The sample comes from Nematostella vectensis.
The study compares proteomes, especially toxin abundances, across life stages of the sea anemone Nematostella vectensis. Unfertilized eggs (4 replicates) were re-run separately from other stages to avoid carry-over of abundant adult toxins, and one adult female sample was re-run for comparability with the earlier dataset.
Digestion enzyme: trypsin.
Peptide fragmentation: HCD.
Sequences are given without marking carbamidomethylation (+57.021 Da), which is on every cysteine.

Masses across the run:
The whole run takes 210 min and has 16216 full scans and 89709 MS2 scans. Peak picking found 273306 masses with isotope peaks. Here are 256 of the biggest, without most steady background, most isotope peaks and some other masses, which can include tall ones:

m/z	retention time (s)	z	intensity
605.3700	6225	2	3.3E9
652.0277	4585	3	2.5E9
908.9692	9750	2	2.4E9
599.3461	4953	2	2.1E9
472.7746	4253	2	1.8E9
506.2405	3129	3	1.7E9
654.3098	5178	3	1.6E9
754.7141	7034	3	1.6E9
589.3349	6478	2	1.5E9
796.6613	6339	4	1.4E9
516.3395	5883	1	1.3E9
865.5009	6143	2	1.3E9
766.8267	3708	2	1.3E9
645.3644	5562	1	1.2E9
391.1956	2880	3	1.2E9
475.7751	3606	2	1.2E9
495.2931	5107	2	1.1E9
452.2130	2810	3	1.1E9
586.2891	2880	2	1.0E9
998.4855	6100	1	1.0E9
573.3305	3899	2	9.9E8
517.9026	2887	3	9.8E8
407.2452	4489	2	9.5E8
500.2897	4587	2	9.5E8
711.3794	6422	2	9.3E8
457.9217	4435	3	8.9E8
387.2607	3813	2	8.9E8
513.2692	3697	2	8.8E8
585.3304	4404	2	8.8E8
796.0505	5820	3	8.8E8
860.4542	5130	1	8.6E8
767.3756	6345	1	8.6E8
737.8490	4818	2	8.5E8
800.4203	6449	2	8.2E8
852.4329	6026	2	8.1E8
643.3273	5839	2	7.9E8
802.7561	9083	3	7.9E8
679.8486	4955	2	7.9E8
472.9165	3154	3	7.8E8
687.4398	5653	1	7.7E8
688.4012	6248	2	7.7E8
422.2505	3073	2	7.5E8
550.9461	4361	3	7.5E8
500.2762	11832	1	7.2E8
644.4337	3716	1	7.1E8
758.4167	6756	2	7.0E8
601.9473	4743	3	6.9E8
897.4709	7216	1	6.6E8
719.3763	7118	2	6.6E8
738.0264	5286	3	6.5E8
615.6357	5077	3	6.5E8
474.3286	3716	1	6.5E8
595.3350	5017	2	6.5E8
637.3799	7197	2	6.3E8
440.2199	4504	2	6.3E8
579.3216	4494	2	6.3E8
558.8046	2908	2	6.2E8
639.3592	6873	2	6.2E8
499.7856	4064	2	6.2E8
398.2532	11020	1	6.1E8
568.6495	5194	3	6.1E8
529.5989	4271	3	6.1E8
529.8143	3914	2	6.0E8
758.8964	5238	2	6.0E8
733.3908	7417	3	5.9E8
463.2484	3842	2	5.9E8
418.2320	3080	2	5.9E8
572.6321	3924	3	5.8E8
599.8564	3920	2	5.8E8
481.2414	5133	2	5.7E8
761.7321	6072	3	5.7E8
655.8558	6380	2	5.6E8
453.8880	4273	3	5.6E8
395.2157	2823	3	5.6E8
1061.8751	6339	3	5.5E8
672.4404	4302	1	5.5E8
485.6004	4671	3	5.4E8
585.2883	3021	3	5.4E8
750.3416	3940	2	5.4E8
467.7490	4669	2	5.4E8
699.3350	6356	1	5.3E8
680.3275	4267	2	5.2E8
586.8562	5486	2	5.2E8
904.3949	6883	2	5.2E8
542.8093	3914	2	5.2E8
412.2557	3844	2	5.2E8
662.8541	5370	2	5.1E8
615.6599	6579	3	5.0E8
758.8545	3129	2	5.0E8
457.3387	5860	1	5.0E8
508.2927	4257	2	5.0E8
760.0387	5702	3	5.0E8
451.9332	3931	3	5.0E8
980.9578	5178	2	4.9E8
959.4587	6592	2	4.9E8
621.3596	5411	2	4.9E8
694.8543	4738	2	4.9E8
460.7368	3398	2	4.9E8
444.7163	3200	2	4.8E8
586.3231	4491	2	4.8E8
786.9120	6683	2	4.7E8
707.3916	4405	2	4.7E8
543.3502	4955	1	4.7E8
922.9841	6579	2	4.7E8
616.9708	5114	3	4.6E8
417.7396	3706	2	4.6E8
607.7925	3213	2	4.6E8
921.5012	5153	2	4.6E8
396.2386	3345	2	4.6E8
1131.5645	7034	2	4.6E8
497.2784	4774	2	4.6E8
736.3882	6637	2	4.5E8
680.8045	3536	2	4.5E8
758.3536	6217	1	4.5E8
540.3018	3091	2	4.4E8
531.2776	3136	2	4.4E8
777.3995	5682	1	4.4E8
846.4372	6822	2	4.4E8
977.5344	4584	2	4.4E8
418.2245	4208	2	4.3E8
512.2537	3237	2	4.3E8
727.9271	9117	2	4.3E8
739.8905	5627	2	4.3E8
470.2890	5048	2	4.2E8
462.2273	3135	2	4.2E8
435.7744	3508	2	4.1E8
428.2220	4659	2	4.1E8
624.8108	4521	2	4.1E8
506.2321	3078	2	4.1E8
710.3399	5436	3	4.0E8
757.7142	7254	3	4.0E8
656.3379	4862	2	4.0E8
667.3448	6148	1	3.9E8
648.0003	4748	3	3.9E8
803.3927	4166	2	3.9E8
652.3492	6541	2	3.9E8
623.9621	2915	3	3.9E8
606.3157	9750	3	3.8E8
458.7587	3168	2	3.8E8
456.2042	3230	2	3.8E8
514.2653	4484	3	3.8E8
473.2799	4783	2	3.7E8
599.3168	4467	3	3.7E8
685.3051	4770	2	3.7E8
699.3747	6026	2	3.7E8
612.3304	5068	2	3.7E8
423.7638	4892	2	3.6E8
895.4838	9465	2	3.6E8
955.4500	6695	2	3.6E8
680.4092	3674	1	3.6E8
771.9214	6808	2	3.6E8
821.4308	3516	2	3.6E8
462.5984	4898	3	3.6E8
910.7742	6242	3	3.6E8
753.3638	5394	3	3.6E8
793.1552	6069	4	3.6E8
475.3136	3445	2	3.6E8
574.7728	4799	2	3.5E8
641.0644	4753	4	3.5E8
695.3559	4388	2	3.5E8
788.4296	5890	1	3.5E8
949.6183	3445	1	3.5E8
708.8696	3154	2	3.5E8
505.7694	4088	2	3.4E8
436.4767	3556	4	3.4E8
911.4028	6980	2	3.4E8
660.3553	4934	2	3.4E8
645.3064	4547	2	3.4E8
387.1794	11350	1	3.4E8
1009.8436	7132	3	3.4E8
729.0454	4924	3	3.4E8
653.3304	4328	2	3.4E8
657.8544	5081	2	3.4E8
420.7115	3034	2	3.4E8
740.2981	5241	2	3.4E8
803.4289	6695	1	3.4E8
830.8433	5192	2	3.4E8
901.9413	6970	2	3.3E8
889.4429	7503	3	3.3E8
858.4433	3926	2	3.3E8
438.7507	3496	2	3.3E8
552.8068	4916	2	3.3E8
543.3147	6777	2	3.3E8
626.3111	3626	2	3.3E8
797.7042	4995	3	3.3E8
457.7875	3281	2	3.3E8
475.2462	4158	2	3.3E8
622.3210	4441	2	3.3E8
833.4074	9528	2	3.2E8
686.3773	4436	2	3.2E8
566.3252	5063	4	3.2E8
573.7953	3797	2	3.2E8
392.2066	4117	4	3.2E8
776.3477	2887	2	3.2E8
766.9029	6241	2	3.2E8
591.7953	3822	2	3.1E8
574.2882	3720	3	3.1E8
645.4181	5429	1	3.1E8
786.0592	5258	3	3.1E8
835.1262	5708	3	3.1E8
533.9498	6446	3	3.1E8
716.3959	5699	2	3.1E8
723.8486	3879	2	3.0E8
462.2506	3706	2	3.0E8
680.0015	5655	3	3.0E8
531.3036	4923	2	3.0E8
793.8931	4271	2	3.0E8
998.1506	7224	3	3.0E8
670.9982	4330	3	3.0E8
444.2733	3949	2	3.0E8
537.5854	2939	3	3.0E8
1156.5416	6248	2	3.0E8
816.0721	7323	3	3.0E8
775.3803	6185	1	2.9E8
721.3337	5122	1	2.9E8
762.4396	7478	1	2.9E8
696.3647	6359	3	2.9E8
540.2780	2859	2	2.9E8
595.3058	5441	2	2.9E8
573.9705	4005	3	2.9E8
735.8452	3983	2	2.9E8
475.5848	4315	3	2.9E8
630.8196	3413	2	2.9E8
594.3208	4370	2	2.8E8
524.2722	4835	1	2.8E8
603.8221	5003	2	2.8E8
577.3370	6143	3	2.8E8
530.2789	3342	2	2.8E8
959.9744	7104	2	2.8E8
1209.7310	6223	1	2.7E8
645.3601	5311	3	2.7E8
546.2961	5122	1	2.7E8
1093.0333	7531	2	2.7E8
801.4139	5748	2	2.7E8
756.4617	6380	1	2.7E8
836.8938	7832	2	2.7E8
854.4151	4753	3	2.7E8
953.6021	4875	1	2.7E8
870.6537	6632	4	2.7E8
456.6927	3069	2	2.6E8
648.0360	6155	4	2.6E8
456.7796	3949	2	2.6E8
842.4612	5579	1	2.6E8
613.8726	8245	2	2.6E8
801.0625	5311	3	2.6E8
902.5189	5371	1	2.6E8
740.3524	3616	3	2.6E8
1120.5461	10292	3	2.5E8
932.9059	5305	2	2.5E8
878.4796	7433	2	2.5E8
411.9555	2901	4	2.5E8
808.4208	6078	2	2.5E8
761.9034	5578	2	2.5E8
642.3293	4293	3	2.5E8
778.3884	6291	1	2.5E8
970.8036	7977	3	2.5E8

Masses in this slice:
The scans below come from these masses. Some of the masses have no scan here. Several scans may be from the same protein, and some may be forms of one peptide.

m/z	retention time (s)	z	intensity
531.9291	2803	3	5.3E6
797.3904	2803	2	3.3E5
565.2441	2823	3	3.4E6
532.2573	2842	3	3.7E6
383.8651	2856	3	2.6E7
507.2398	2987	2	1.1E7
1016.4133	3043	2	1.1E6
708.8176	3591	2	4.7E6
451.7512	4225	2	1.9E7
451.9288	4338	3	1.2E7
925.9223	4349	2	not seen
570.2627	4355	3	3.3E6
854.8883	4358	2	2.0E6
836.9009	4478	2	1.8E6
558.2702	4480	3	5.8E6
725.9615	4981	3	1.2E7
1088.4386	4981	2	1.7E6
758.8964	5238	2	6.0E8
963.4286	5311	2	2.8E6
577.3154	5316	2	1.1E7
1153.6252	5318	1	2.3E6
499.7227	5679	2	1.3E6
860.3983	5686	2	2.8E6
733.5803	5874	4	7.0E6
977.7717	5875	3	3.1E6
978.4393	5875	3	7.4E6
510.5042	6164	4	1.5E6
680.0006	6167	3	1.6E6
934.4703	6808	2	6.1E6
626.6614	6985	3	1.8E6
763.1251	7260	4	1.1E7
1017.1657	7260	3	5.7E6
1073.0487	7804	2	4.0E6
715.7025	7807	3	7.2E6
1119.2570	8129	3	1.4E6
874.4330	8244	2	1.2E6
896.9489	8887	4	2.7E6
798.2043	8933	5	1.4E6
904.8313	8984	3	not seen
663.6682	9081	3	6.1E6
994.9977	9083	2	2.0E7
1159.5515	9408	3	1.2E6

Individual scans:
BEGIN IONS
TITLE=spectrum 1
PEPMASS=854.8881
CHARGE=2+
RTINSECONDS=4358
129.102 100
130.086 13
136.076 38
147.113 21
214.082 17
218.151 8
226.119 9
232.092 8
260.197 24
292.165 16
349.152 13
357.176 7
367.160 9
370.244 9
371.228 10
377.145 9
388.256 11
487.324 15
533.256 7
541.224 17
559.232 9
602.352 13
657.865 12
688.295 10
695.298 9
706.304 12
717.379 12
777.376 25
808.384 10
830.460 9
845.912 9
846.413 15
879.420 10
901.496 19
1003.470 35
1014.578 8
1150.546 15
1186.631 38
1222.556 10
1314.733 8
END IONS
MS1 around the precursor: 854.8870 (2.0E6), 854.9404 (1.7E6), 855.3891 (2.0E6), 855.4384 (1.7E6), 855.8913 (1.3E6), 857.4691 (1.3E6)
Possible identities:
- EGDKEFPEPFADEAK, fairly high
Assigned peaks: 129.102 = y1-H2O | 130.086 = y1-NH3 | 147.113 = y1 | 218.151 = y2 | 533.256 = y5 | 541.224 = b5-H2O | 559.232 = b5 | 688.295 = b6-H2O | 706.304 = b6 | 777.376 = y7 | 1003.470 = y9 | 1150.546 = y10
Likely co-fragmented peptide: GSSYKGDIALDDVQLK [z=2] - 232.092 = b3 | 260.197 = y2 | 388.256 = y3 | 487.324 = y4 | 602.352 = y5 | 695.298 = b7 | 717.379 = y6 | 808.384 = b8 | 830.460 = y7 | 879.420 = b9 | 901.496 = y8 | 1014.578 = y9 | 1186.631 = y11 | 1222.556 = b12 | 1314.733 = y12

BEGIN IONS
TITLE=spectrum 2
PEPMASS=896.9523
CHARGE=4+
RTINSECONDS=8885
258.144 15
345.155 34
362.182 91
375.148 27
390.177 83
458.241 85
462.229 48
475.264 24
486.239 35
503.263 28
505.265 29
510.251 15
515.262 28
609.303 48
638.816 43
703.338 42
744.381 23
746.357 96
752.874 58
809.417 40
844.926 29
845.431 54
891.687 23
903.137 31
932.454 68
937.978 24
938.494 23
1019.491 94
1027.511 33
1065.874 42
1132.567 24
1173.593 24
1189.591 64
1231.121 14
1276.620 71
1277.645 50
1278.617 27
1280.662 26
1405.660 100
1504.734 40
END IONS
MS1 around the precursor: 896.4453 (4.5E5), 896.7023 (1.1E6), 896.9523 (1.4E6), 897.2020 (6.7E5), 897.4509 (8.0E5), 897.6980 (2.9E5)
Possible identities:
- AGNFIGWMFVDDKNLSVALVESGLSSVHFSAER picked at isotope +2, medium
- AGNFIGWMFVDDKN(+0.98)LSVALVESGLSSVHFSAER picked at isotope +1, very low
Either deamidation, or the instrument picked a heavier isotope.
Assigned peaks for the leading candidate: 258.144 = internal SVA | 362.182 = a4 | 375.148 = internal GWM | 390.177 = b4 | 462.229 = y4 | 475.264 = a5 | 486.239 = b5-NH3 | 503.263 = b5 | 510.251 = y9^2+ | 609.303 = y5 | 638.816 = y12^2+ | 703.338 = y13^2+ | 746.357 = b7 | 752.874 = y14^2+ | 809.417 = y15^2+ | 844.926 = y16^2+ | 845.431 = y7 | 932.454 = y8 | 937.978 = y18^2+ | 1019.491 = y9 | 1027.511 = y28^3+ | 1132.567 = y10 | 1189.591 = y11 | 1276.620 = y12 | 1405.660 = y13 | 1504.734 = y14

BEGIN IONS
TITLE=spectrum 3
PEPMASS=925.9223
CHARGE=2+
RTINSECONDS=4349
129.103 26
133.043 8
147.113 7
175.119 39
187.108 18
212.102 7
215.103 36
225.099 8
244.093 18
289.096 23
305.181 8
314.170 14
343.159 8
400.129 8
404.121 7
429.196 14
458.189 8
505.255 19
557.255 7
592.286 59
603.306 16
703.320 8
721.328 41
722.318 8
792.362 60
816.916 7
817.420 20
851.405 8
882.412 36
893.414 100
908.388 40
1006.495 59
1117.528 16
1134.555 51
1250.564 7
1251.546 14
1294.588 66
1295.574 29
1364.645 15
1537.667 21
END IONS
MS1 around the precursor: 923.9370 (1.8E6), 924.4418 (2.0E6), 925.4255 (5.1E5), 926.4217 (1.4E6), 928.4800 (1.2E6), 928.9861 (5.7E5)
Possible identities:
- VDVDQCQLTAESCGIR, high
Assigned peaks: 133.043 = C(cam) immonium | 175.119 = y1 | 187.108 = a2 | 215.103 = b2 | 244.093 = internal DQ | 289.096 = internal QC | 314.170 = b3 | 343.159 = internal VDQ | 404.121 = internal DQC | 429.196 = b4 | 458.189 = internal DVDQ | 505.255 = y4 | 557.255 = b5 | 592.286 = y5 | 703.320 = y6-H2O | 721.328 = y6 | 792.362 = y7 | 893.414 = y8 | 1006.495 = y9 | 1117.528 = y10-NH3 | 1134.555 = y10 | 1294.588 = y11 | 1537.667 = y13

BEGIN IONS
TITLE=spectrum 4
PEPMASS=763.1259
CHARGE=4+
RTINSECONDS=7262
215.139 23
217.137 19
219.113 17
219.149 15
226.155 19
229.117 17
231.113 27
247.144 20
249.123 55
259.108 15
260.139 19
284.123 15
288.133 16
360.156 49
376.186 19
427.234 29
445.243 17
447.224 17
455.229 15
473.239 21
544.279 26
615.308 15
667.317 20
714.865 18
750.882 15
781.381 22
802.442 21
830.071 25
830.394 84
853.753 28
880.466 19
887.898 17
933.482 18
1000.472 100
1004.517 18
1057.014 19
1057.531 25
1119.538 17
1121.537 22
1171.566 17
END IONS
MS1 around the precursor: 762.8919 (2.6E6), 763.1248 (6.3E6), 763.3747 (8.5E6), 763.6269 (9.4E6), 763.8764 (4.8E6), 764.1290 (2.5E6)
Possible identities:
- EFTLAFVELPKDPDQAEDAMEELQKR, fairly high
Assigned peaks: 215.139 = internal TL | 219.113 = internal AF | 219.149 = internal FV-CO | 226.155 = internal PK | 229.117 = internal VE | 247.144 = internal FV | 249.123 = a2 | 259.108 = b2-H2O | 360.156 = b3-H2O | 376.186 = internal FVE | 447.224 = internal AFVE | 473.239 = b4-H2O | 544.279 = b5-H2O | 667.317 = y17^3+ | 802.442 = y6 | 830.071 = y21^3+ | 853.753 = y22^3+ | 887.898 = y15^2+ | 933.482 = y7 | 1000.472 = y17^2+ | 1004.517 = y8 | 1057.014 = y18^2+ | 1119.538 = y9 | 1121.537 = y19^2+

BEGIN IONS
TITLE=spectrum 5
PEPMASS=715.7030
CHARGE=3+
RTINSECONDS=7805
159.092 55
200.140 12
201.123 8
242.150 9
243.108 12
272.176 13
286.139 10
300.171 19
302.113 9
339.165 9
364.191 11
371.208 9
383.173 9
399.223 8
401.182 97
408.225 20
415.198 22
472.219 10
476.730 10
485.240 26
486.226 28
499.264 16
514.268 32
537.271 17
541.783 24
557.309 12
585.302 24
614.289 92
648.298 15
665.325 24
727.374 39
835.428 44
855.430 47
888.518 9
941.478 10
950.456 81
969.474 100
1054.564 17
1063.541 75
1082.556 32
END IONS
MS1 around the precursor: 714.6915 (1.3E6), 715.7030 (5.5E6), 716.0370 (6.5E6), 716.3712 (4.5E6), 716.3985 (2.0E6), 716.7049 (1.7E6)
Possible identities:
- RDNLDLQNIIDGIQENFK, high
Assigned peaks: 242.150 = internal LQ | 243.108 = internal QN | 286.139 = internal IDG | 364.191 = b6^2+ | 399.223 = internal IIDG | 408.225 = y3 | 476.730 = b8-NH3^2+ | 485.240 = b8^2+ | 499.264 = b4 | 537.271 = y4 | 541.783 = b9^2+ | 614.289 = b5 | 648.298 = y5-NH3 | 665.325 = y5 | 727.374 = b6 | 835.428 = y7 | 855.430 = b7 | 941.478 = a8 | 950.456 = y8 | 969.474 = b8 | 1054.564 = a9 | 1063.541 = y9 | 1082.556 = b9

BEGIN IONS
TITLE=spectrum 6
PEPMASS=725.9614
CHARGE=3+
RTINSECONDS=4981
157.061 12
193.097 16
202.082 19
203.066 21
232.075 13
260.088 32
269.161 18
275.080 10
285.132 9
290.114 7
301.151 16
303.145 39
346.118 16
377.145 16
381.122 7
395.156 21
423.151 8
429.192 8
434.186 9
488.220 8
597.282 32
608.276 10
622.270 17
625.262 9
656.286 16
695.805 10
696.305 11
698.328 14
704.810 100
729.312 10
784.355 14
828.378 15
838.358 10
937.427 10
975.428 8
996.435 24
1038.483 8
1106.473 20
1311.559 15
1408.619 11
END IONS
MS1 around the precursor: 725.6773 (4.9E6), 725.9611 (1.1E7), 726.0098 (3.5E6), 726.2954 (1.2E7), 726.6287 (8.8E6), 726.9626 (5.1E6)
Possible identities:
- SDGYCANPPSMPDHNVMHF, high
Assigned peaks: 203.066 = b2 | 232.075 = internal CA | 260.088 = b3 | 285.132 = y2-H2O | 303.145 = y2 | 346.118 = internal CAN | 381.122 = internal GYC | 395.156 = a4 | 423.151 = b4 | 434.186 = y3 | 625.262 = internal PPSMPD | 656.286 = y11^2+ | 695.805 = y12-H2O^2+ | 696.305 = y12-H2O^2+ isotope | 704.810 = y12^2+ | 784.355 = y6 | 996.435 = y8 | 1311.559 = y11 | 1408.619 = y12

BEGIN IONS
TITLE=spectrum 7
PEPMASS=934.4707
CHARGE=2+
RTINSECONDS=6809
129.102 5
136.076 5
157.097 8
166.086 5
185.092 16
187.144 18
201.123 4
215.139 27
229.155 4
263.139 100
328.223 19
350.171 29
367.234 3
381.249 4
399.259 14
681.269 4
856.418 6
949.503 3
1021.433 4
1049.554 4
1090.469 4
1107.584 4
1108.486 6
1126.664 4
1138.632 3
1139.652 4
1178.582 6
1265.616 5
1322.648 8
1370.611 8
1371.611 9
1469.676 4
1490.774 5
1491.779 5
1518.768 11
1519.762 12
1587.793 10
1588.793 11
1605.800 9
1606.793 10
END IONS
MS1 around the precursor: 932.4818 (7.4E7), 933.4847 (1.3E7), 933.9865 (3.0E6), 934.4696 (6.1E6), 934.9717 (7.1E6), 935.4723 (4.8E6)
Possible identities:
- TLLAVGGWNHESGPVSPF, high
Assigned peaks: 129.102 = internal VG-CO | 157.097 = internal VG | 166.086 = y1 | 185.092 = internal SP | 187.144 = a2 | 215.139 = b2 | 263.139 = y2 | 328.223 = b3 | 350.171 = y3 | 381.249 = b4-H2O | 399.259 = b4 | 1049.554 = b10 | 1265.616 = b12 | 1322.648 = b13 | 1370.611 = y13 | 1371.611 = y13 isotope | 1469.676 = y14 | 1490.774 = a15 | 1491.779 = a15 isotope | 1518.768 = b15 | 1519.762 = b15 isotope | 1587.793 = b16-H2O | 1588.793 = b16-H2O isotope | 1605.800 = b16 | 1606.793 = b16 isotope

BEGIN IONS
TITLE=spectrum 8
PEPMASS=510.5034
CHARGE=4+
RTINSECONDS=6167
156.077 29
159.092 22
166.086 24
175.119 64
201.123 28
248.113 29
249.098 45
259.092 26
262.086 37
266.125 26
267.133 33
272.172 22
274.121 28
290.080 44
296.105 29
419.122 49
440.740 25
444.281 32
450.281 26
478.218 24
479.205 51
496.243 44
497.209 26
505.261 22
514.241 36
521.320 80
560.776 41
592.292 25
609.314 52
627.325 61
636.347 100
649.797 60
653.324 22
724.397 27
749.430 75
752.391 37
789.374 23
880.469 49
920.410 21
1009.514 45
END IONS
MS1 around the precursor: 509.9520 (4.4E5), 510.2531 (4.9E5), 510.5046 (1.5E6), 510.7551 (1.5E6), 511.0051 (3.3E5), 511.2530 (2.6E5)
Possible identities:
- QHFTILCEEMLDAFKR picked at isotope +1, high
Assigned peaks: 175.119 = y1 | 248.113 = b2-H2O | 249.098 = b2-NH3 | 259.092 = internal EE | 262.086 = internal CE-CO | 266.125 = b2 | 274.121 = internal LC | 290.080 = internal CE | 419.122 = internal CEE | 440.740 = y7^2+ | 450.281 = y3 | 497.209 = b4-NH3 | 505.261 = y8^2+ | 514.241 = b4 | 521.320 = y4 | 560.776 = y9-H2O^2+ | 609.314 = b5-H2O | 627.325 = b5 | 636.347 = y5 | 649.797 = y10^2+ | 749.430 = y6 | 880.469 = y7 | 1009.514 = y8

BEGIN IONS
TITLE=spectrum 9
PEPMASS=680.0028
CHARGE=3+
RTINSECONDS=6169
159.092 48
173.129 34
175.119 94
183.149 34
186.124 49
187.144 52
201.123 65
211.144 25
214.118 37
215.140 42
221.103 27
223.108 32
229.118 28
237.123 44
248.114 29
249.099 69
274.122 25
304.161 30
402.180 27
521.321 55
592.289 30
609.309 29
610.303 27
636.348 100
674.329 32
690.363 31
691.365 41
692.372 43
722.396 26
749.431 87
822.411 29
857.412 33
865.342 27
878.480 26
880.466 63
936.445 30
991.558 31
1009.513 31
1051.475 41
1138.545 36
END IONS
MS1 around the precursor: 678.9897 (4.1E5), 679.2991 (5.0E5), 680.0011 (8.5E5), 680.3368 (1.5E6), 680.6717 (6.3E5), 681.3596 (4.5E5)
Possible identities:
- QHFTILCEEMLDAFKR, fairly high
Assigned peaks: 175.119 = y1 | 187.144 = internal TI-CO | 201.123 = internal LD-CO | 215.140 = internal TI | 229.118 = internal LD | 248.114 = b2-H2O | 249.099 = b2-NH3 | 274.122 = internal LC | 521.321 = y4 | 609.309 = b5-H2O | 610.303 = b5-NH3 | 636.348 = y5 | 674.329 = precursor-NH3^3+ | 722.396 = b6-H2O | 749.431 = y6 | 880.466 = y7 | 1009.513 = y8 | 1138.545 = y9

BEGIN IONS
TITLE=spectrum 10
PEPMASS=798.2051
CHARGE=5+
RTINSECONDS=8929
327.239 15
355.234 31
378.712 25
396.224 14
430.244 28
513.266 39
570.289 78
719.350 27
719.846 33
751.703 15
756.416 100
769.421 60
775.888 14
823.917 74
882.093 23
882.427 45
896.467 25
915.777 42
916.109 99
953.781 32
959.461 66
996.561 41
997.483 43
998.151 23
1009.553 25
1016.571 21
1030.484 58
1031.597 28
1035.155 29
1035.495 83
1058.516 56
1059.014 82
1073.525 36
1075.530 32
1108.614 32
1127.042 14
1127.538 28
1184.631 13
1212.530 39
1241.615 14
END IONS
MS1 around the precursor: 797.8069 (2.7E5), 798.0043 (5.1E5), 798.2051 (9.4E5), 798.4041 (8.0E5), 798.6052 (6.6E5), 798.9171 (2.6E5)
Possible identities:
- LAGILDWINLMTYDLHGPWEPYTGHHTALVGPPGDK picked at isotope +2, fairly high
Assigned peaks: 327.239 = a4 | 355.234 = b4 | 513.266 = y5 | 570.289 = y6 | 751.703 = y21^3+ | 769.421 = b7 | 823.917 = y16^2+ | 882.093 = y24^3+ | 882.427 = y24^3+ isotope | 915.777 = y25^3+ | 916.109 = y25^3+ isotope | 959.461 = y26^3+ | 996.561 = b9 | 1035.155 = y28^3+ | 1035.495 = y28^3+ isotope | 1058.516 = y20^2+ | 1059.014 = y20^2+ isotope | 1127.042 = y21^2+ | 1127.538 = y21^2+ isotope

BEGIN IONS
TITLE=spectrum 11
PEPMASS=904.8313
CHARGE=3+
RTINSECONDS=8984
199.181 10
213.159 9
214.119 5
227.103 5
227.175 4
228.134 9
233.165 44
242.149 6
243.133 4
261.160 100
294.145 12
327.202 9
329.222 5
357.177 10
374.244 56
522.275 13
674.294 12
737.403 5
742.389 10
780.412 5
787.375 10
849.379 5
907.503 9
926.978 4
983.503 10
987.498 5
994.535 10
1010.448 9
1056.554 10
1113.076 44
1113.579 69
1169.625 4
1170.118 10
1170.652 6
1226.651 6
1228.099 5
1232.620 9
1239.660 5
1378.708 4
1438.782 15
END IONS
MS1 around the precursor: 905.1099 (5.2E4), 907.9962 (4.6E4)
Possible identities:
- LFLLPEFYHITVMLSGIKSPMFK picked at isotope +1, fairly high
Assigned peaks: 199.181 = internal LL-CO | 227.103 = internal PE | 227.175 = internal LL | 233.165 = a2 | 261.160 = b2 | 374.244 = b3 | 522.275 = y4 | 674.294 = internal PEFYH | 737.403 = y6 | 787.375 = internal PEFYHI | 907.503 = y8 | 994.535 = y9 | 1113.076 = y19^2+ | 1113.579 = y19^2+ isotope | 1169.625 = y20^2+ | 1170.118 = y20^2+ isotope | 1438.782 = y13

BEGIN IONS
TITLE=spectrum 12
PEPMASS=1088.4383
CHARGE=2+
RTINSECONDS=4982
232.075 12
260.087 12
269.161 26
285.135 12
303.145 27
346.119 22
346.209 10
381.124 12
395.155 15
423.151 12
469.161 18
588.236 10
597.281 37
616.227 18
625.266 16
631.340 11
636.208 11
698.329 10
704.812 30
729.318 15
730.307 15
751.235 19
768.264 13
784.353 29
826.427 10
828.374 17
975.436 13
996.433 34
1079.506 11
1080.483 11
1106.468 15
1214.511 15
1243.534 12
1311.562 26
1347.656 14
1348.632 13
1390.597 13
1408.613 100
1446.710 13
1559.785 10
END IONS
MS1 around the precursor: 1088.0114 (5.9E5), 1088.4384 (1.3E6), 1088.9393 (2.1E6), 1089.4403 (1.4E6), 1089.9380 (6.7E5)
Same neutral mass as scan 6, at another charge and at about the same time. Shared peaks include that scan's b3, b4, y2, y6, y8, y11, y12 and y12^2+.
Possible identities:
- SDGYCANPPSMPDHNVMHF, fairly high
Assigned peaks: 232.075 = internal CA | 260.087 = b3 | 285.135 = y2-H2O | 303.145 = y2 | 346.119 = internal CAN | 381.124 = internal GYC | 395.155 = a4 | 423.151 = b4 | 625.266 = internal PPSMPD | 636.208 = b6-H2O | 704.812 = y12^2+ | 751.235 = b7-NH3 | 768.264 = b7 | 784.353 = y6 | 996.433 = y8 | 1214.511 = y10 | 1311.562 = y11 | 1390.597 = y12-H2O | 1408.613 = y12

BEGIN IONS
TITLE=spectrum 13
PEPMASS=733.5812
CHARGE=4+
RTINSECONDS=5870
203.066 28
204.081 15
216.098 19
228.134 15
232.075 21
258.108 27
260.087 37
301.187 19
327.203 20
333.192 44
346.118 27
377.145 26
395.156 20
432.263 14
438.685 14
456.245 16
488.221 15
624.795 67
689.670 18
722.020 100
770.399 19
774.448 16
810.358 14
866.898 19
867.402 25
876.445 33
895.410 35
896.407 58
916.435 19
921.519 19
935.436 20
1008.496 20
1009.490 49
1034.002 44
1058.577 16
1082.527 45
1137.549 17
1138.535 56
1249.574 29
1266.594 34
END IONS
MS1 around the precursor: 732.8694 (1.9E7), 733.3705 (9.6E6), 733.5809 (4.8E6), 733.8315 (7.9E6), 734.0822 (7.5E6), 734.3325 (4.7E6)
Compared with scan 6, the neutral mass is about 755.43 Da heavier. Shared peaks include that scan's b2 and b3. Shifted by that mass, divided by the ion's charge: that scan's y2 to 1058.577 (y8 here), y11^2+ to 1034.002 (y17^2+ here), y12^2+ to 1082.527 (y18^2+ here).
Possible identities:
- SDGYCANPPSMPDHNVMHFTQIVWK, fairly high
Assigned peaks: 203.066 = b2 | 260.087 = b3 | 333.192 = y2 | 346.118 = internal CAN | 432.263 = y3 | 689.670 = y17^3+ | 722.020 = y18^3+ | 770.399 = y12^2+ | 774.448 = y6 | 876.445 = y14^2+ | 921.519 = y7 | 1034.002 = y17^2+ | 1058.577 = y8 | 1082.527 = y18^2+

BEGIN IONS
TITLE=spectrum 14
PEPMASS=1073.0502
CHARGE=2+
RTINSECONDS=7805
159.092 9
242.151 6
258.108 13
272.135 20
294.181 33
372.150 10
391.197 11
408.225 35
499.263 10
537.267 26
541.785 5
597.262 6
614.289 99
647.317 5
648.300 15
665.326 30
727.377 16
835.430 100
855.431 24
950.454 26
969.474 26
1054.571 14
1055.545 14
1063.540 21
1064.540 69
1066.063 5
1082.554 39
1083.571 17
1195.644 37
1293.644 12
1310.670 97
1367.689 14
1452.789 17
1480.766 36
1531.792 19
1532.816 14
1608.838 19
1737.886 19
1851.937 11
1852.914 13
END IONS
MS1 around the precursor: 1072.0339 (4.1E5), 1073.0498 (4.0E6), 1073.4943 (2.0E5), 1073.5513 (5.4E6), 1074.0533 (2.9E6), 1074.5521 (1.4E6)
The same neutral mass as scan 5, in a different charge state and at about the same time. The peaks in common include scan 5's b9, b9^2+, y3, y4, y5, y7, y8 and y9.
Possible identities:
- RDNLDLQNIIDGIQENFK, high
Assigned peaks: 242.151 = internal LQ | 258.108 = internal QE | 272.135 = b2 | 294.181 = y2 | 372.150 = internal QEN | 391.197 = y3-NH3 | 408.225 = y3 | 499.263 = b4 | 537.267 = y4 | 541.785 = b9^2+ | 597.262 = b5-NH3 | 614.289 = b5 | 647.317 = y5-H2O | 648.300 = y5-NH3 | 665.326 = y5 | 727.377 = b6 | 835.430 = y7 | 855.431 = b7 | 950.454 = y8 | 969.474 = b8 | 1054.571 = a9 | 1063.540 = y9 | 1064.540 = precursor-NH3^2+ | 1082.554 = b9 | 1195.644 = b10 | 1293.644 = b11-NH3 | 1310.670 = b11 | 1367.689 = b12 | 1452.789 = a13 | 1480.766 = b13 | 1608.838 = b14 | 1737.886 = b15

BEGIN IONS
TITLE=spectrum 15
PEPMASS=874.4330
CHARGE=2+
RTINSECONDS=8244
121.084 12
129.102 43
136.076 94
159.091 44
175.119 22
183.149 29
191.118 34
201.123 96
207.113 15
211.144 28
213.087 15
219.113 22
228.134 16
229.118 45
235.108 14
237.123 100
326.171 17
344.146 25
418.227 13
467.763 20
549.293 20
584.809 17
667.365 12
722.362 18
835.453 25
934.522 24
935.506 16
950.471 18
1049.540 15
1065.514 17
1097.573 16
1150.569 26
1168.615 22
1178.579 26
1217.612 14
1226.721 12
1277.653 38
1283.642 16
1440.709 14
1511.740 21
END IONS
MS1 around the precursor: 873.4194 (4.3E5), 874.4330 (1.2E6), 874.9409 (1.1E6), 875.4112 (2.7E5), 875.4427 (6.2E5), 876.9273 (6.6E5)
Possible identities:
- DIDPLLCTHIVYAFA, fairly high
Assigned peaks: 136.076 = Y immonium | 183.149 = internal PL-CO | 201.123 = a2 | 207.113 = internal YA-CO | 211.144 = internal PL | 213.087 = internal DP | 219.113 = y2-H2O | 229.118 = b2 | 235.108 = internal YA | 237.123 = y2 | 326.171 = internal IDP | 344.146 = b3 | 667.365 = b6 | 722.362 = internal PLLCTH | 1065.514 = b9 | 1178.579 = b10 | 1277.653 = b11 | 1440.709 = b12 | 1511.740 = b13

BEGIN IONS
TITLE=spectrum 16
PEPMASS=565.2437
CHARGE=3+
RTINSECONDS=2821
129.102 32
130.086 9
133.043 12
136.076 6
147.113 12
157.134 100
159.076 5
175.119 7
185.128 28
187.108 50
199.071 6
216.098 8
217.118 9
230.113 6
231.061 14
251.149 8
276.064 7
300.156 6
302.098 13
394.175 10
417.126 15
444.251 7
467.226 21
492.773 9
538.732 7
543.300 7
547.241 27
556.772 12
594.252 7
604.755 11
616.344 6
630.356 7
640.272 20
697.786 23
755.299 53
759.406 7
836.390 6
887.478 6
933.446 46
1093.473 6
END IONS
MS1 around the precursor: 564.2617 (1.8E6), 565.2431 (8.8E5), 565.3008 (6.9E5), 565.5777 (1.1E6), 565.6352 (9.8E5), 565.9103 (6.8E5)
Possible identities:
- ALDDADCPGGKAESCK, high
Assigned peaks: 129.102 = y1-H2O | 130.086 = y1-NH3 | 133.043 = C(cam) immonium | 147.113 = y1 | 157.134 = a2 | 185.128 = b2 | 231.061 = internal DD | 276.064 = internal DC | 300.156 = b3 | 302.098 = internal DDA | 394.175 = y3 | 417.126 = internal DDAD | 467.226 = y9^2+ | 538.732 = y10-NH3^2+ | 547.241 = y10^2+ | 594.252 = y5 | 604.755 = y11^2+ | 640.272 = y12^2+ | 697.786 = y13^2+ | 755.299 = y14^2+ | 836.390 = y8 | 933.446 = y9 | 1093.473 = y10

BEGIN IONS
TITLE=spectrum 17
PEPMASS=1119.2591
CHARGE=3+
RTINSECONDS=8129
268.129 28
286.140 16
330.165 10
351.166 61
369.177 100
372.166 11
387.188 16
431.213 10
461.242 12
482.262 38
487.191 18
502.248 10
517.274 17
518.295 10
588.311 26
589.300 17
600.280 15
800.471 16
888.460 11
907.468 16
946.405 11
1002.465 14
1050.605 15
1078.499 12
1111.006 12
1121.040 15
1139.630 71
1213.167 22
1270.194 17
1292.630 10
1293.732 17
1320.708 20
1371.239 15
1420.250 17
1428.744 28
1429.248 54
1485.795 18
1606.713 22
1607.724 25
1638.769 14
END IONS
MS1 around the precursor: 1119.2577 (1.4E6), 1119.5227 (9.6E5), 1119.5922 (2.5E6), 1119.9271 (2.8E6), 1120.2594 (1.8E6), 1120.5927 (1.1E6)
Possible identities:
- (+42.01)-AATTLDTTNFPLYAVNVLDKDHILVAGGGGAAK, fairly high
Assigned peaks: 268.129 = b3-H2O | 286.140 = b3 | 330.165 = internal TLD | 369.177 = b4-H2O | 387.188 = b4 | 431.213 = internal TTLD | 482.262 = b5-H2O | 517.274 = y7 | 588.311 = y8 | 800.471 = y10 | 1050.605 = y12 | 1078.499 = b10 | 1139.630 = y23^2+ | 1213.167 = y24^2+ | 1270.194 = y25^2+ | 1293.732 = y14 | 1320.708 = y26^2+ | 1371.239 = y27^2+ | 1420.250 = b26^2+ | 1428.744 = y28^2+ | 1429.248 = y28^2+ isotope

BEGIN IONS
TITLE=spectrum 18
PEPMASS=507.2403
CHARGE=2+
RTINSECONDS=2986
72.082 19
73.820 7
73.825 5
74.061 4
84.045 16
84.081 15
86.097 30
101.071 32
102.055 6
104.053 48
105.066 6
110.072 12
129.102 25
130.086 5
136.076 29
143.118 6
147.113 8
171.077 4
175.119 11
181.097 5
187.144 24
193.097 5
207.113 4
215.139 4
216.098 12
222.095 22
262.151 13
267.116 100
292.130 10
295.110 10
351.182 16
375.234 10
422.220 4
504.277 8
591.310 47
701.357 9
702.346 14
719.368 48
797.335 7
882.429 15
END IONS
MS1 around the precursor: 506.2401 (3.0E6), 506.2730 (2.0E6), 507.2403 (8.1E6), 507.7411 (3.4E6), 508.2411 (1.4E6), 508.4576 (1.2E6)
Possible identities:
- MYQSEISR, high
Assigned peaks: 84.045 = E-H2O immonium | 86.097 = L/I immonium | 101.071 = Q immonium | 102.055 = E immonium | 104.053 = M immonium | 136.076 = Y immonium | 175.119 = y1 | 216.098 = internal QS | 262.151 = y2 | 267.116 = a2 | 292.130 = internal YQ | 295.110 = b2 | 351.182 = y6-H2O^2+ | 375.234 = y3 | 504.277 = y4 | 591.310 = y5 | 701.357 = y6-H2O | 702.346 = y6-NH3 | 719.368 = y6 | 882.429 = y7

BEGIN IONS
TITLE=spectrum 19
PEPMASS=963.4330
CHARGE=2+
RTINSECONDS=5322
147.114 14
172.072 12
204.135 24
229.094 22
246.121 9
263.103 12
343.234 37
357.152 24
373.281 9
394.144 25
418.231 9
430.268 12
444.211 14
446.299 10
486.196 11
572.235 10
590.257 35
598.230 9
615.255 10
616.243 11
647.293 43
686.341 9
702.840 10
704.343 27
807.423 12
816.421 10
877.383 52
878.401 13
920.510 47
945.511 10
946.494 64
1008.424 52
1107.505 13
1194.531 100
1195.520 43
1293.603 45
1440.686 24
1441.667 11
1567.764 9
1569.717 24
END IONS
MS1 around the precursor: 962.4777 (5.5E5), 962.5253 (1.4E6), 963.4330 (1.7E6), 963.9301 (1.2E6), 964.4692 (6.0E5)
Possible identities:
- NGGQEFVSVMTEGGDDVGK, high
Assigned peaks: 147.114 = y1 | 172.072 = b2 | 204.135 = y2 | 229.094 = b3 | 357.152 = b4 | 418.231 = y4 | 486.196 = b5 | 615.255 = b6-H2O | 616.243 = b6-NH3 | 647.293 = y7 | 877.383 = y9 | 1008.424 = y10 | 1107.505 = y11 | 1194.531 = y12 | 1293.603 = y13 | 1440.686 = y14 | 1569.717 = y15

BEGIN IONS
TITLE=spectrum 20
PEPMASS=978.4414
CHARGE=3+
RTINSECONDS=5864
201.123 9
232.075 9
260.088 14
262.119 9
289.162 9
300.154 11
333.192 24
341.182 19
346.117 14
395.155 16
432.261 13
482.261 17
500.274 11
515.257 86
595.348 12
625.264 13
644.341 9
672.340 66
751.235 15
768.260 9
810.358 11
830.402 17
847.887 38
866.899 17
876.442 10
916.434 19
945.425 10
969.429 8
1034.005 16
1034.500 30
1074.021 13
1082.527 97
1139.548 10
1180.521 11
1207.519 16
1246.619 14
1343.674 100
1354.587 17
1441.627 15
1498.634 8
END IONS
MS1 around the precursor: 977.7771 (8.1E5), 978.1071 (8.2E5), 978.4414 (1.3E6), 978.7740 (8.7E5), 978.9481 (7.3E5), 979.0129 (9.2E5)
Possible identities:
- SDGYCANPPSMPDHNVMHFTQIVWK picked at isotope +2, fairly high
Assigned peaks: 260.088 = b3 | 333.192 = y2 | 346.117 = internal CAN | 432.261 = y3 | 625.264 = internal PPSMPD | 751.235 = b7-NH3 | 768.260 = b7 | 876.442 = y14^2+ | 1034.005 = y17^2+ | 1034.500 = y17^2+ isotope | 1074.021 = y18-NH3^2+ | 1082.527 = y18^2+ | 1139.548 = y19^2+

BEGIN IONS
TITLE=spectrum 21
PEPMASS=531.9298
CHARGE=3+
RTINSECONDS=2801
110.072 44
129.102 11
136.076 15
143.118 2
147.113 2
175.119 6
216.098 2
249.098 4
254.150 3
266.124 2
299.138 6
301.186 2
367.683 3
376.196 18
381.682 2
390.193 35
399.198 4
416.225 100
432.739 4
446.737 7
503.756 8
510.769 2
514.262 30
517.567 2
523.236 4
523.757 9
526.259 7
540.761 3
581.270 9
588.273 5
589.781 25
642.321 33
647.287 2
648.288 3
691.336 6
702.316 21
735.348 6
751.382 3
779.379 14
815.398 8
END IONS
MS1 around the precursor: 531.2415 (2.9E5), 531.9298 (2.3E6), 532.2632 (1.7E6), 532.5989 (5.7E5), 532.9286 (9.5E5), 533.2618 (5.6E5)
Possible identities:
- RLEDQHLNGDPGSR, high
Assigned peaks: 110.072 = H immonium | 175.119 = y1 | 266.124 = internal QH | 381.682 = b6-NH3^2+ | 390.193 = b6^2+ | 399.198 = y4-NH3 | 416.225 = y4 | 446.737 = b7^2+ | 503.756 = b8^2+ | 514.262 = b4 | 523.757 = b9-NH3^2+ | 526.259 = precursor-NH3^3+ | 540.761 = y10^2+ | 581.270 = b10-NH3^2+ | 588.273 = y6 | 589.781 = b10^2+ | 642.321 = b5 | 702.316 = y7 | 751.382 = a6 | 779.379 = b6 | 815.398 = y8

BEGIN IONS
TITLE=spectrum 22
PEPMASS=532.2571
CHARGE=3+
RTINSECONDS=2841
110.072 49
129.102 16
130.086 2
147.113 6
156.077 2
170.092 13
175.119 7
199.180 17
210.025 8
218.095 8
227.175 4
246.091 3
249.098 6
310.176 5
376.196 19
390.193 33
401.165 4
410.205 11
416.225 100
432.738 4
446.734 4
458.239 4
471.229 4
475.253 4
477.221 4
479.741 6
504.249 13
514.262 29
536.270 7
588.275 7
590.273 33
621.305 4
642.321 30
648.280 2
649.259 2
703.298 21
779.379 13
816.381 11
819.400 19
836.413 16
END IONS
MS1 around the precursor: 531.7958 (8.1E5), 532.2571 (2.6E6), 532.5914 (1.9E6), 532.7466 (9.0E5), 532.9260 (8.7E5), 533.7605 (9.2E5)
Relative to scan 21, this peptide measures about 0.98 Da heavier. The peaks in common include scan 21's b4, b5, b6, b6^2+, b7^2+, y1, y4 and y6. Shifted by that mass, divided by the ion's charge: scan 21's b8^2+ to 504.249, b10^2+ to 590.273, y7 to 703.298, y8 to 816.381.
Possible identities:
- RLEDQHLN(+0.98)GDPGSR, high
Assigned peaks: 110.072 = H immonium | 175.119 = y1 | 390.193 = b6^2+ | 401.165 = internal LN(+0.98)GD | 416.225 = y4 | 446.734 = b7^2+ | 477.221 = y9^2+ | 504.249 = b8^2+ | 514.262 = b4 | 588.275 = y6 | 590.273 = b10^2+ | 642.321 = b5 | 703.298 = y7 | 779.379 = b6 | 816.381 = y8

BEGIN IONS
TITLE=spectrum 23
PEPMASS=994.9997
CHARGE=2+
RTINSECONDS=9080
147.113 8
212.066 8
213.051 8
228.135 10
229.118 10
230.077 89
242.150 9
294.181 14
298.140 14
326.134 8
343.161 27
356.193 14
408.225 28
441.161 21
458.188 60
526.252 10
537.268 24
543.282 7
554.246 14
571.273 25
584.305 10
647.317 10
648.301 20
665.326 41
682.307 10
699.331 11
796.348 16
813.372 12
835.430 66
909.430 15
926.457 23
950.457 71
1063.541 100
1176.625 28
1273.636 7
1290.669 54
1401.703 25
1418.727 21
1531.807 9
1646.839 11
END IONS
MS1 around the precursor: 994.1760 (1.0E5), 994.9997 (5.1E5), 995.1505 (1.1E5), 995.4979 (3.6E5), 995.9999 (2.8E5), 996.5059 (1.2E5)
Compared with scan 14, this peptide measures about 156.10 Da lighter. Shared peaks include scan 14's y2, y3, y4, y5, y7, y8 and y9. Shifted by that mass: that scan's b4 to 343.161 (b3 here), b5 to 458.188 (b4 here), b6 to 571.273 (b5 here), b7 to 699.331 (b6 here), b8 to 813.372 (b7 here).
Possible identities:
- DNLDLQNIIDGIQENFK, high
Assigned peaks: 147.113 = y1 | 212.066 = b2-H2O | 213.051 = b2-NH3 | 228.135 = internal NL | 229.118 = internal LD | 230.077 = b2 | 242.150 = internal LQ | 294.181 = y2 | 326.134 = b3-NH3 | 343.161 = b3 | 356.193 = internal LQN | 408.225 = y3 | 441.161 = b4-NH3 | 458.188 = b4 | 537.268 = y4 | 554.246 = b5-NH3 | 571.273 = b5 | 647.317 = y5-H2O | 648.301 = y5-NH3 | 665.326 = y5 | 682.307 = b6-NH3 | 699.331 = b6 | 796.348 = b7-NH3 | 813.372 = b7 | 835.430 = y7 | 909.430 = b8-NH3 | 926.457 = b8 | 950.457 = y8 | 1063.541 = y9 | 1176.625 = y10 | 1273.636 = y11-NH3 | 1290.669 = y11 | 1401.703 = y12-NH3 | 1418.727 = y12 | 1531.807 = y13 | 1646.839 = y14

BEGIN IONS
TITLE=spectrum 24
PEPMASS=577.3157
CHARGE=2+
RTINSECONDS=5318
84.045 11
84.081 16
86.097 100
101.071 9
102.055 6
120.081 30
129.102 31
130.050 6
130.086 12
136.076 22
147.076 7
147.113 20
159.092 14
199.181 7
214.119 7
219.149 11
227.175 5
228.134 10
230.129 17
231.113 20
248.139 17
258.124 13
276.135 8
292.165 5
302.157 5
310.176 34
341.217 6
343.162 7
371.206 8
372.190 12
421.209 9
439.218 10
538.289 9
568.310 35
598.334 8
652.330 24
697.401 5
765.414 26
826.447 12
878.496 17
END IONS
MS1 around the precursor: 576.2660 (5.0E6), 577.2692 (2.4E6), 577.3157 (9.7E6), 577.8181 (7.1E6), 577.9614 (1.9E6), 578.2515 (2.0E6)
Possible identities:
- QFLLNVEYK, high
Assigned peaks: 84.045 = E-H2O immonium | 84.081 = K-NH3 immonium | 86.097 = L/I immonium | 101.071 = a1 | 102.055 = E immonium | 120.081 = F immonium | 129.102 = y1-H2O | 130.086 = y1-NH3 | 136.076 = Y immonium | 147.113 = y1 | 199.181 = internal LL-CO | 214.119 = internal NV | 227.175 = internal LL | 228.134 = internal LN | 248.139 = a2 | 258.124 = b2-H2O | 276.135 = b2 | 292.165 = y2-H2O | 310.176 = y2 | 341.217 = internal LLN | 343.162 = internal NVE | 371.206 = b3-H2O | 372.190 = b3-NH3 | 421.209 = y3-H2O | 439.218 = y3 | 538.289 = y4 | 568.310 = precursor-H2O^2+ | 598.334 = b5-H2O | 652.330 = y5 | 697.401 = b6-H2O | 765.414 = y6 | 826.447 = b7-H2O | 878.496 = y7

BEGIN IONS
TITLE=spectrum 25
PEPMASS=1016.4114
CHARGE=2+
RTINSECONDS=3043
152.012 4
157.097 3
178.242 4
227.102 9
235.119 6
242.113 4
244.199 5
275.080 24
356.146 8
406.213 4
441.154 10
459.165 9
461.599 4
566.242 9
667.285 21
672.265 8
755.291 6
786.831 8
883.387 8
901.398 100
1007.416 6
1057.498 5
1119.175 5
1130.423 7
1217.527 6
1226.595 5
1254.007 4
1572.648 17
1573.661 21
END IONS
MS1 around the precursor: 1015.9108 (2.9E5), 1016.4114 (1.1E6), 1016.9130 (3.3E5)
Possible identities:
- CGGPSPEECGVPHTCCVK picked at isotope +1, fairly high
Assigned peaks: 157.097 = internal GV | 227.102 = internal PE | 235.119 = internal PH | 242.113 = internal GPS | 275.080 = b3 | 356.146 = internal PEE | 406.213 = y3 | 441.154 = b5-H2O | 459.165 = b5 | 566.242 = y4 | 667.285 = y5 | 672.265 = internal PEECGV | 755.291 = internal PHTCCV | 786.831 = y13^2+ | 883.387 = y7-H2O | 901.398 = y7 | 1057.498 = y9 | 1130.423 = b11 | 1217.527 = y10 | 1572.648 = y13 | 1573.661 = y13 isotope

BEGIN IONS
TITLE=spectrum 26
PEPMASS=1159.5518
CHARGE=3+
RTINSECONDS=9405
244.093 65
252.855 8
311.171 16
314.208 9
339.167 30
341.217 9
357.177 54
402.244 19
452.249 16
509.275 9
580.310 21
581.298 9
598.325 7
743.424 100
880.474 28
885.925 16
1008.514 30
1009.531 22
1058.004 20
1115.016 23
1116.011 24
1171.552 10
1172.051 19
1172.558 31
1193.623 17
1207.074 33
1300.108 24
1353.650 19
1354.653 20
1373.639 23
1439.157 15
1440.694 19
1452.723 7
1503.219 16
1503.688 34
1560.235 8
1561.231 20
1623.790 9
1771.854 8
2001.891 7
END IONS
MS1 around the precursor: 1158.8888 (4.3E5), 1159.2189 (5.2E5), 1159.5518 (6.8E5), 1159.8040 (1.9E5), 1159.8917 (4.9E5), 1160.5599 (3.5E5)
Possible identities:
- ENLLGAMFWAIDLDDFGNVCGQGAHPLMGAVR picked at isotope +2, high
Assigned peaks: 244.093 = b2 | 339.167 = b3-H2O | 341.217 = internal NLL | 357.177 = b3 | 402.244 = y4 | 452.249 = b4-H2O | 509.275 = b5-H2O | 580.310 = b6-H2O | 581.298 = b6-NH3 | 598.325 = b6 | 743.424 = y7 | 880.474 = y8 | 885.925 = y17^2+ | 1115.016 = y21^2+ | 1171.552 = y22^2+ | 1172.051 = y22^2+ isotope | 1172.558 = y22^2+ 2nd isotope | 1193.623 = y12 | 1207.074 = y23^2+ | 1300.108 = y24^2+ | 1353.650 = y13 | 1354.653 = y13 isotope | 1373.639 = y25^2+ | 1439.157 = y26^2+ | 1452.723 = y14 | 1503.219 = y28^2+ | 1623.790 = y16

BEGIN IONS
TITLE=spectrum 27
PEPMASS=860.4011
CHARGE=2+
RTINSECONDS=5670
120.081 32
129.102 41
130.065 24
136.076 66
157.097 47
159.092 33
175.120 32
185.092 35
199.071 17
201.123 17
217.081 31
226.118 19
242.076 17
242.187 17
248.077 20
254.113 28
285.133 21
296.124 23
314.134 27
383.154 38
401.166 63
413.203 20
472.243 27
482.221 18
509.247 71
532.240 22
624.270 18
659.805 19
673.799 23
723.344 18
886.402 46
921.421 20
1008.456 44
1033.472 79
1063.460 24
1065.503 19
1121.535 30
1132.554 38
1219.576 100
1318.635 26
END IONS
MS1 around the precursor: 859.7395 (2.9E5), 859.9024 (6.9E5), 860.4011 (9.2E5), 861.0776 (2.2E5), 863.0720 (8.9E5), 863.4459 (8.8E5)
Possible identities:
- SPSEVSVFYVDYGNR picked at isotope +1, high
Assigned peaks: 120.081 = F immonium | 136.076 = Y immonium | 157.097 = a2 | 175.120 = y1 | 185.092 = b2 | 199.071 = internal SE-H2O | 217.081 = internal SE | 254.113 = b3-H2O | 296.124 = internal PSE-H2O | 314.134 = internal PSE | 383.154 = b4-H2O | 401.166 = b4 | 413.203 = internal PSEV | 482.221 = b5-H2O | 509.247 = y4 | 624.270 = y5 | 723.344 = y6 | 886.402 = y7 | 1033.472 = y8 | 1132.554 = y9 | 1219.576 = y10 | 1318.635 = y11

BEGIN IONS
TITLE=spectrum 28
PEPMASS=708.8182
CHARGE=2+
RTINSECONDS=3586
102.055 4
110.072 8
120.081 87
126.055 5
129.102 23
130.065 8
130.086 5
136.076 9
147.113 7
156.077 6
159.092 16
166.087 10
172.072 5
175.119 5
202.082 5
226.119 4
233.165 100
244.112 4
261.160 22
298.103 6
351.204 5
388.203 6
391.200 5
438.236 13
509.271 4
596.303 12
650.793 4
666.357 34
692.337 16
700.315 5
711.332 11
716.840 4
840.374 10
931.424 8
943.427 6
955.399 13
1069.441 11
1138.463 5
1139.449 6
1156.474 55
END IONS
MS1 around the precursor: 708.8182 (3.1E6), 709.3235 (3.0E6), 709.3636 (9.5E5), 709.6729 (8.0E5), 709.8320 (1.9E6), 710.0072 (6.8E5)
Possible identities:
- FISNDEDSASGFK, high
Assigned peaks: 102.055 = E immonium | 120.081 = F immonium | 129.102 = y1-H2O | 130.086 = y1-NH3 | 147.113 = y1 | 202.082 = internal SN | 233.165 = a2 | 261.160 = b2 | 351.204 = y3 | 438.236 = y4 | 509.271 = y5 | 596.303 = y6 | 711.332 = y7 | 840.374 = y8 | 955.399 = y9 | 1069.441 = y10 | 1138.463 = y11-H2O | 1139.449 = y11-NH3 | 1156.474 = y11

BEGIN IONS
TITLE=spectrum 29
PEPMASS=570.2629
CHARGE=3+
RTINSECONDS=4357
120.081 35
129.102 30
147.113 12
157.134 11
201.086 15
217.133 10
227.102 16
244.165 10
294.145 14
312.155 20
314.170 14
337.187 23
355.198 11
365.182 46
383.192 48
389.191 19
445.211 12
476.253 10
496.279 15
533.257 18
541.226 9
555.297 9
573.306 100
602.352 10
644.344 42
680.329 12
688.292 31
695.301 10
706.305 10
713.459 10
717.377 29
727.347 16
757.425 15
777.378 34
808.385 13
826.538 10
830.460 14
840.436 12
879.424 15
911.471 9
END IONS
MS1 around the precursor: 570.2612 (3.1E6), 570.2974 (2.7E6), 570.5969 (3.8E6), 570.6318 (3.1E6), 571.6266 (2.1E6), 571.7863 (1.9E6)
The same neutral mass as scan 1, in a different charge state and at about the same time. Recurring here: scan 1's b6, y1, y5 and y7.
Possible identities:
- EGDKEFPEPFADEAK, fairly high
Assigned peaks: 120.081 = F immonium | 129.102 = y1-H2O | 147.113 = y1 | 389.191 = y7^2+ | 445.211 = internal EPFA | 533.257 = y5 | 541.226 = b5-H2O | 680.329 = y6 | 688.292 = b6-H2O | 706.305 = b6 | 777.378 = y7

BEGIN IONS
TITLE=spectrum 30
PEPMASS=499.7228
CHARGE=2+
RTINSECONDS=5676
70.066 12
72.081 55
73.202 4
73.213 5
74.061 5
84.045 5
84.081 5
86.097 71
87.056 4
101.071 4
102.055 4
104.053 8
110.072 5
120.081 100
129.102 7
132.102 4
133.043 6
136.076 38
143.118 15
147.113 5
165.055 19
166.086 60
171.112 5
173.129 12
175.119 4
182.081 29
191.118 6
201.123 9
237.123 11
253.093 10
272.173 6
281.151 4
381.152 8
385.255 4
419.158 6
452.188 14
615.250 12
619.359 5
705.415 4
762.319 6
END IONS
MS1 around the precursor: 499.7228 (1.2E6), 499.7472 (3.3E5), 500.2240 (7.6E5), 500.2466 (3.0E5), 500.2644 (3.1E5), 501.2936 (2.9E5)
Possible identities:
- DHQAYFAF, high
Assigned peaks: 84.045 = Q-NH3 immonium | 101.071 = Q immonium | 110.072 = H immonium | 120.081 = F immonium | 136.076 = Y immonium | 166.086 = y1 | 237.123 = y2 | 253.093 = b2 | 381.152 = b3 | 452.188 = b4 | 615.250 = b5 | 762.319 = b6

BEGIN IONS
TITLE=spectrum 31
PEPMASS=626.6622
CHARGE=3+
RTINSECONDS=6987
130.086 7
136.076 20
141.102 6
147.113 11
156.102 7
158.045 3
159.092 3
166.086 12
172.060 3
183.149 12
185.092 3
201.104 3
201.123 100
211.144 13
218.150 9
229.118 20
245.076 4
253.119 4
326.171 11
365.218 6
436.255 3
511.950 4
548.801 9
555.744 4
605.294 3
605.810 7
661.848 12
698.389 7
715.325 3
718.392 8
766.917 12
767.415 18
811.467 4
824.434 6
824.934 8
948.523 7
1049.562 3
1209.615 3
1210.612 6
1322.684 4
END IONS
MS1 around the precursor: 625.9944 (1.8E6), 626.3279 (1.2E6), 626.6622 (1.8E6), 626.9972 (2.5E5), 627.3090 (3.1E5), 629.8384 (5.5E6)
Possible identities:
- DIDPLLCTHIVYAFAK picked at isotope +2, high
Assigned peaks: 130.086 = y1-NH3 | 136.076 = Y immonium | 147.113 = y1 | 183.149 = internal PL-CO | 201.123 = a2 | 211.144 = internal PL | 218.150 = y2 | 229.118 = b2 | 326.171 = internal IDP | 365.218 = y3 | 436.255 = y4 | 661.848 = y11^2+ | 698.389 = y6 | 718.392 = y12^2+ | 766.917 = y13^2+ | 767.415 = y13^2+ isotope | 811.467 = y7 | 824.434 = y14^2+ | 824.934 = y14^2+ isotope | 948.523 = y8 | 1209.615 = y10 | 1210.612 = y10 isotope | 1322.684 = y11

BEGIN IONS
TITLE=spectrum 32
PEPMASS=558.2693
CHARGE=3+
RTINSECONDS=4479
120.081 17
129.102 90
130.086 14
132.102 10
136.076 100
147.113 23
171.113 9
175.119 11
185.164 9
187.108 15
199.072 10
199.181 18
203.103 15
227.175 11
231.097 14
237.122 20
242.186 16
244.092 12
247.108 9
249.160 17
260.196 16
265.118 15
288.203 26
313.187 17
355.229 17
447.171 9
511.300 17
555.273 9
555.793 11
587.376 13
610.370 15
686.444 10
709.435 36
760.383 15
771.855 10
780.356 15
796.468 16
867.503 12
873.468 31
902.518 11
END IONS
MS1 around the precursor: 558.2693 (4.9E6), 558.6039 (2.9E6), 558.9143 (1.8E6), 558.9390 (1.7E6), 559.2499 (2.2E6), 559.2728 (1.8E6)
Possible identities:
- IGTYEWNDDRLYK, fairly high
Assigned peaks: 129.102 = y1-H2O | 130.086 = y1-NH3 | 136.076 = Y immonium | 147.113 = y1 | 171.113 = b2 | 555.273 = y8^2+ | 771.855 = y12-NH3^2+ | 780.356 = y12^2+

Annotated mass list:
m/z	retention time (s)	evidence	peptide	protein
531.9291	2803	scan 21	RLEDQHLNGDPGSR	Uncharacterized protein (A7S1K8)
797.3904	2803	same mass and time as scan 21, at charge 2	RLEDQHLNGDPGSR	Uncharacterized protein (A7S1K8)
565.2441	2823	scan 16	ALDDADCPGGKAESCK	Uncharacterized protein (A7SIK0)
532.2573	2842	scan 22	RLEDQHLN(+0.98)GDPGSR	Uncharacterized protein (A7S1K8)
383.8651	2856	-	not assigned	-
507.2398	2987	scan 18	MYQSEISR	Uncharacterized protein (A7S1K8)
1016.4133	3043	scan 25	CGGPSPEECGVPHTCCVK picked at isotope +1	Tetraspanin (A7S6C1)
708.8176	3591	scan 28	FISNDEDSASGFK	Uncharacterized protein (A7SIK0)
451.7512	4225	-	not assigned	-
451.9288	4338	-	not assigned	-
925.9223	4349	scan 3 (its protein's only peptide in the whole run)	VDVDQCQLTAESCGIR	Thioredoxin domain-containing protein (A7SSF5) (rests on one peptide)
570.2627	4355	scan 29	EGDKEFPEPFADEAK	Staphylococcal nuclease domain-containing protein 1 (A7RXU0)
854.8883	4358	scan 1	EGDKEFPEPFADEAK	Staphylococcal nuclease domain-containing protein 1 (A7RXU0)
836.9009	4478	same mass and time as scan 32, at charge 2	IGTYEWNDDRLYK	GH18 domain-containing protein (A7RFL7)
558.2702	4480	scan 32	IGTYEWNDDRLYK	GH18 domain-containing protein (A7RFL7)
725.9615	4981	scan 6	SDGYCANPPSMPDHNVMHF	SCP domain-containing protein (A7SJW5)
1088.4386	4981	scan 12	SDGYCANPPSMPDHNVMHF	SCP domain-containing protein (A7SJW5)
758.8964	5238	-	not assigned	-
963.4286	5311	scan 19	NGGQEFVSVMTEGGDDVGK	Staphylococcal nuclease domain-containing protein 1 (A7RXU0)
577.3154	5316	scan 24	QFLLNVEYK	Staphylococcal nuclease domain-containing protein 1 (A7RXU0)
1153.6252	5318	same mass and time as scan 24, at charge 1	QFLLNVEYK	Staphylococcal nuclease domain-containing protein 1 (A7RXU0)
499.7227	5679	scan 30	DHQAYFAF	Uncharacterized protein (A7SIK0)
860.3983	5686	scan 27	SPSEVSVFYVDYGNR picked at isotope +1	Staphylococcal nuclease domain-containing protein 1 (A7RXU0)
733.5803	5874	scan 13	SDGYCANPPSMPDHNVMHFTQIVWK	SCP domain-containing protein (A7SJW5)
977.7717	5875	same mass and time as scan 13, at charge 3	SDGYCANPPSMPDHNVMHFTQIVWK	SCP domain-containing protein (A7SJW5)
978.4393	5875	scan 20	SDGYCANPPSMPDHNVMHFTQIVWK picked at isotope +2	SCP domain-containing protein (A7SJW5)
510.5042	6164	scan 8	QHFTILCEEMLDAFKR picked at isotope +1	GH18 domain-containing protein (A7RFL7)
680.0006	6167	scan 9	QHFTILCEEMLDAFKR	GH18 domain-containing protein (A7RFL7)
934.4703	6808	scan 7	TLLAVGGWNHESGPVSPF	GH18 domain-containing protein (A7RFL7)
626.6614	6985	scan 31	DIDPLLCTHIVYAFAK picked at isotope +2	GH18 domain-containing protein (A7RFL7)
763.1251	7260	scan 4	EFTLAFVELPKDPDQAEDAMEELQKR	Staphylococcal nuclease domain-containing protein 1 (A7RXU0)
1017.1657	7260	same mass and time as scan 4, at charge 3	EFTLAFVELPKDPDQAEDAMEELQKR	Staphylococcal nuclease domain-containing protein 1 (A7RXU0)
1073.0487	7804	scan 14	RDNLDLQNIIDGIQENFK	Tetraspanin (A7S6C1)
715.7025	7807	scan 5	RDNLDLQNIIDGIQENFK	Tetraspanin (A7S6C1)
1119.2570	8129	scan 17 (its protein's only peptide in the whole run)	(+42.01)-AATTLDTTNFPLYAVNVLDKDHILVAGGGGAAK	Prolactin regulatory element-binding protein (A7RFA8) (rests on one peptide)
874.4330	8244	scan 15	DIDPLLCTHIVYAFA	GH18 domain-containing protein (A7RFL7)
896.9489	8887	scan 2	AGNFIGWMFVDDKNLSVALVESGLSSVHFSAER picked at isotope +2 (uncertain)	Staphylococcal nuclease domain-containing protein 1 (A7RXU0)
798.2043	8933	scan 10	LAGILDWINLMTYDLHGPWEPYTGHHTALVGPPGDK picked at isotope +2	GH18 domain-containing protein (A7RFL7)
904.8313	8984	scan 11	LFLLPEFYHITVMLSGIKSPMFK picked at isotope +1	Staphylococcal nuclease domain-containing protein 1 (A7RXU0)
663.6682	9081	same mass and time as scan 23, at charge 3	DNLDLQNIIDGIQENFK	Tetraspanin (A7S6C1)
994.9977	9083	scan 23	DNLDLQNIIDGIQENFK	Tetraspanin (A7S6C1)
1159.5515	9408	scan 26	ENLLGAMFWAIDLDDFGNVCGQGAHPLMGAVR picked at isotope +2	GH18 domain-containing protein (A7RFL7)

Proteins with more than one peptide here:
- Scans 1, 2, 4, 11, 19, 24, 27 and 29: 7 peptides of Staphylococcal nuclease domain-containing protein 1 (NEMVEDRAFT_v1g183195, A7RXU0). These scans cover residues 200-222, 224-238, 597-629, 745-759, 783-808 and 813-840 of its 897 residues.
- Scans 5, 14, 23 and 25: 3 peptides of Tetraspanin (NEMVEDRAFT_v1g106390, A7S6C1). These scans cover residues 132-149 and 167-184 of its 255 residues.
- Scans 6, 12, 13 and 20: 2 peptides of SCP domain-containing protein (NEMVEDRAFT_v1g120998, A7SJW5). These scans cover residues 84-108 of its 142 residues.
- Scans 7, 8, 9, 10, 15, 26, 31 and 32: 7 peptides of GH18 domain-containing protein (NEMVEDRAFT_v1g80063, A7RFL7). These scans cover residues 44-59, 67-79, 93-110, 158-173, 205-240 and 341-372 of its 430 residues.
- Scans 16, 28 and 30: 3 peptides of Uncharacterized protein (NEMVEDRAFT_v1g245497, A7SIK0). These scans cover residues 298-310, 442-457 and 588-595 of its 849 residues.
- Scans 18, 21 and 22: 2 peptides of Uncharacterized protein (NEMVEDRAFT_v1g232574, A7S1K8). These scans cover residues 25-38 and 72-79 of its 136 residues.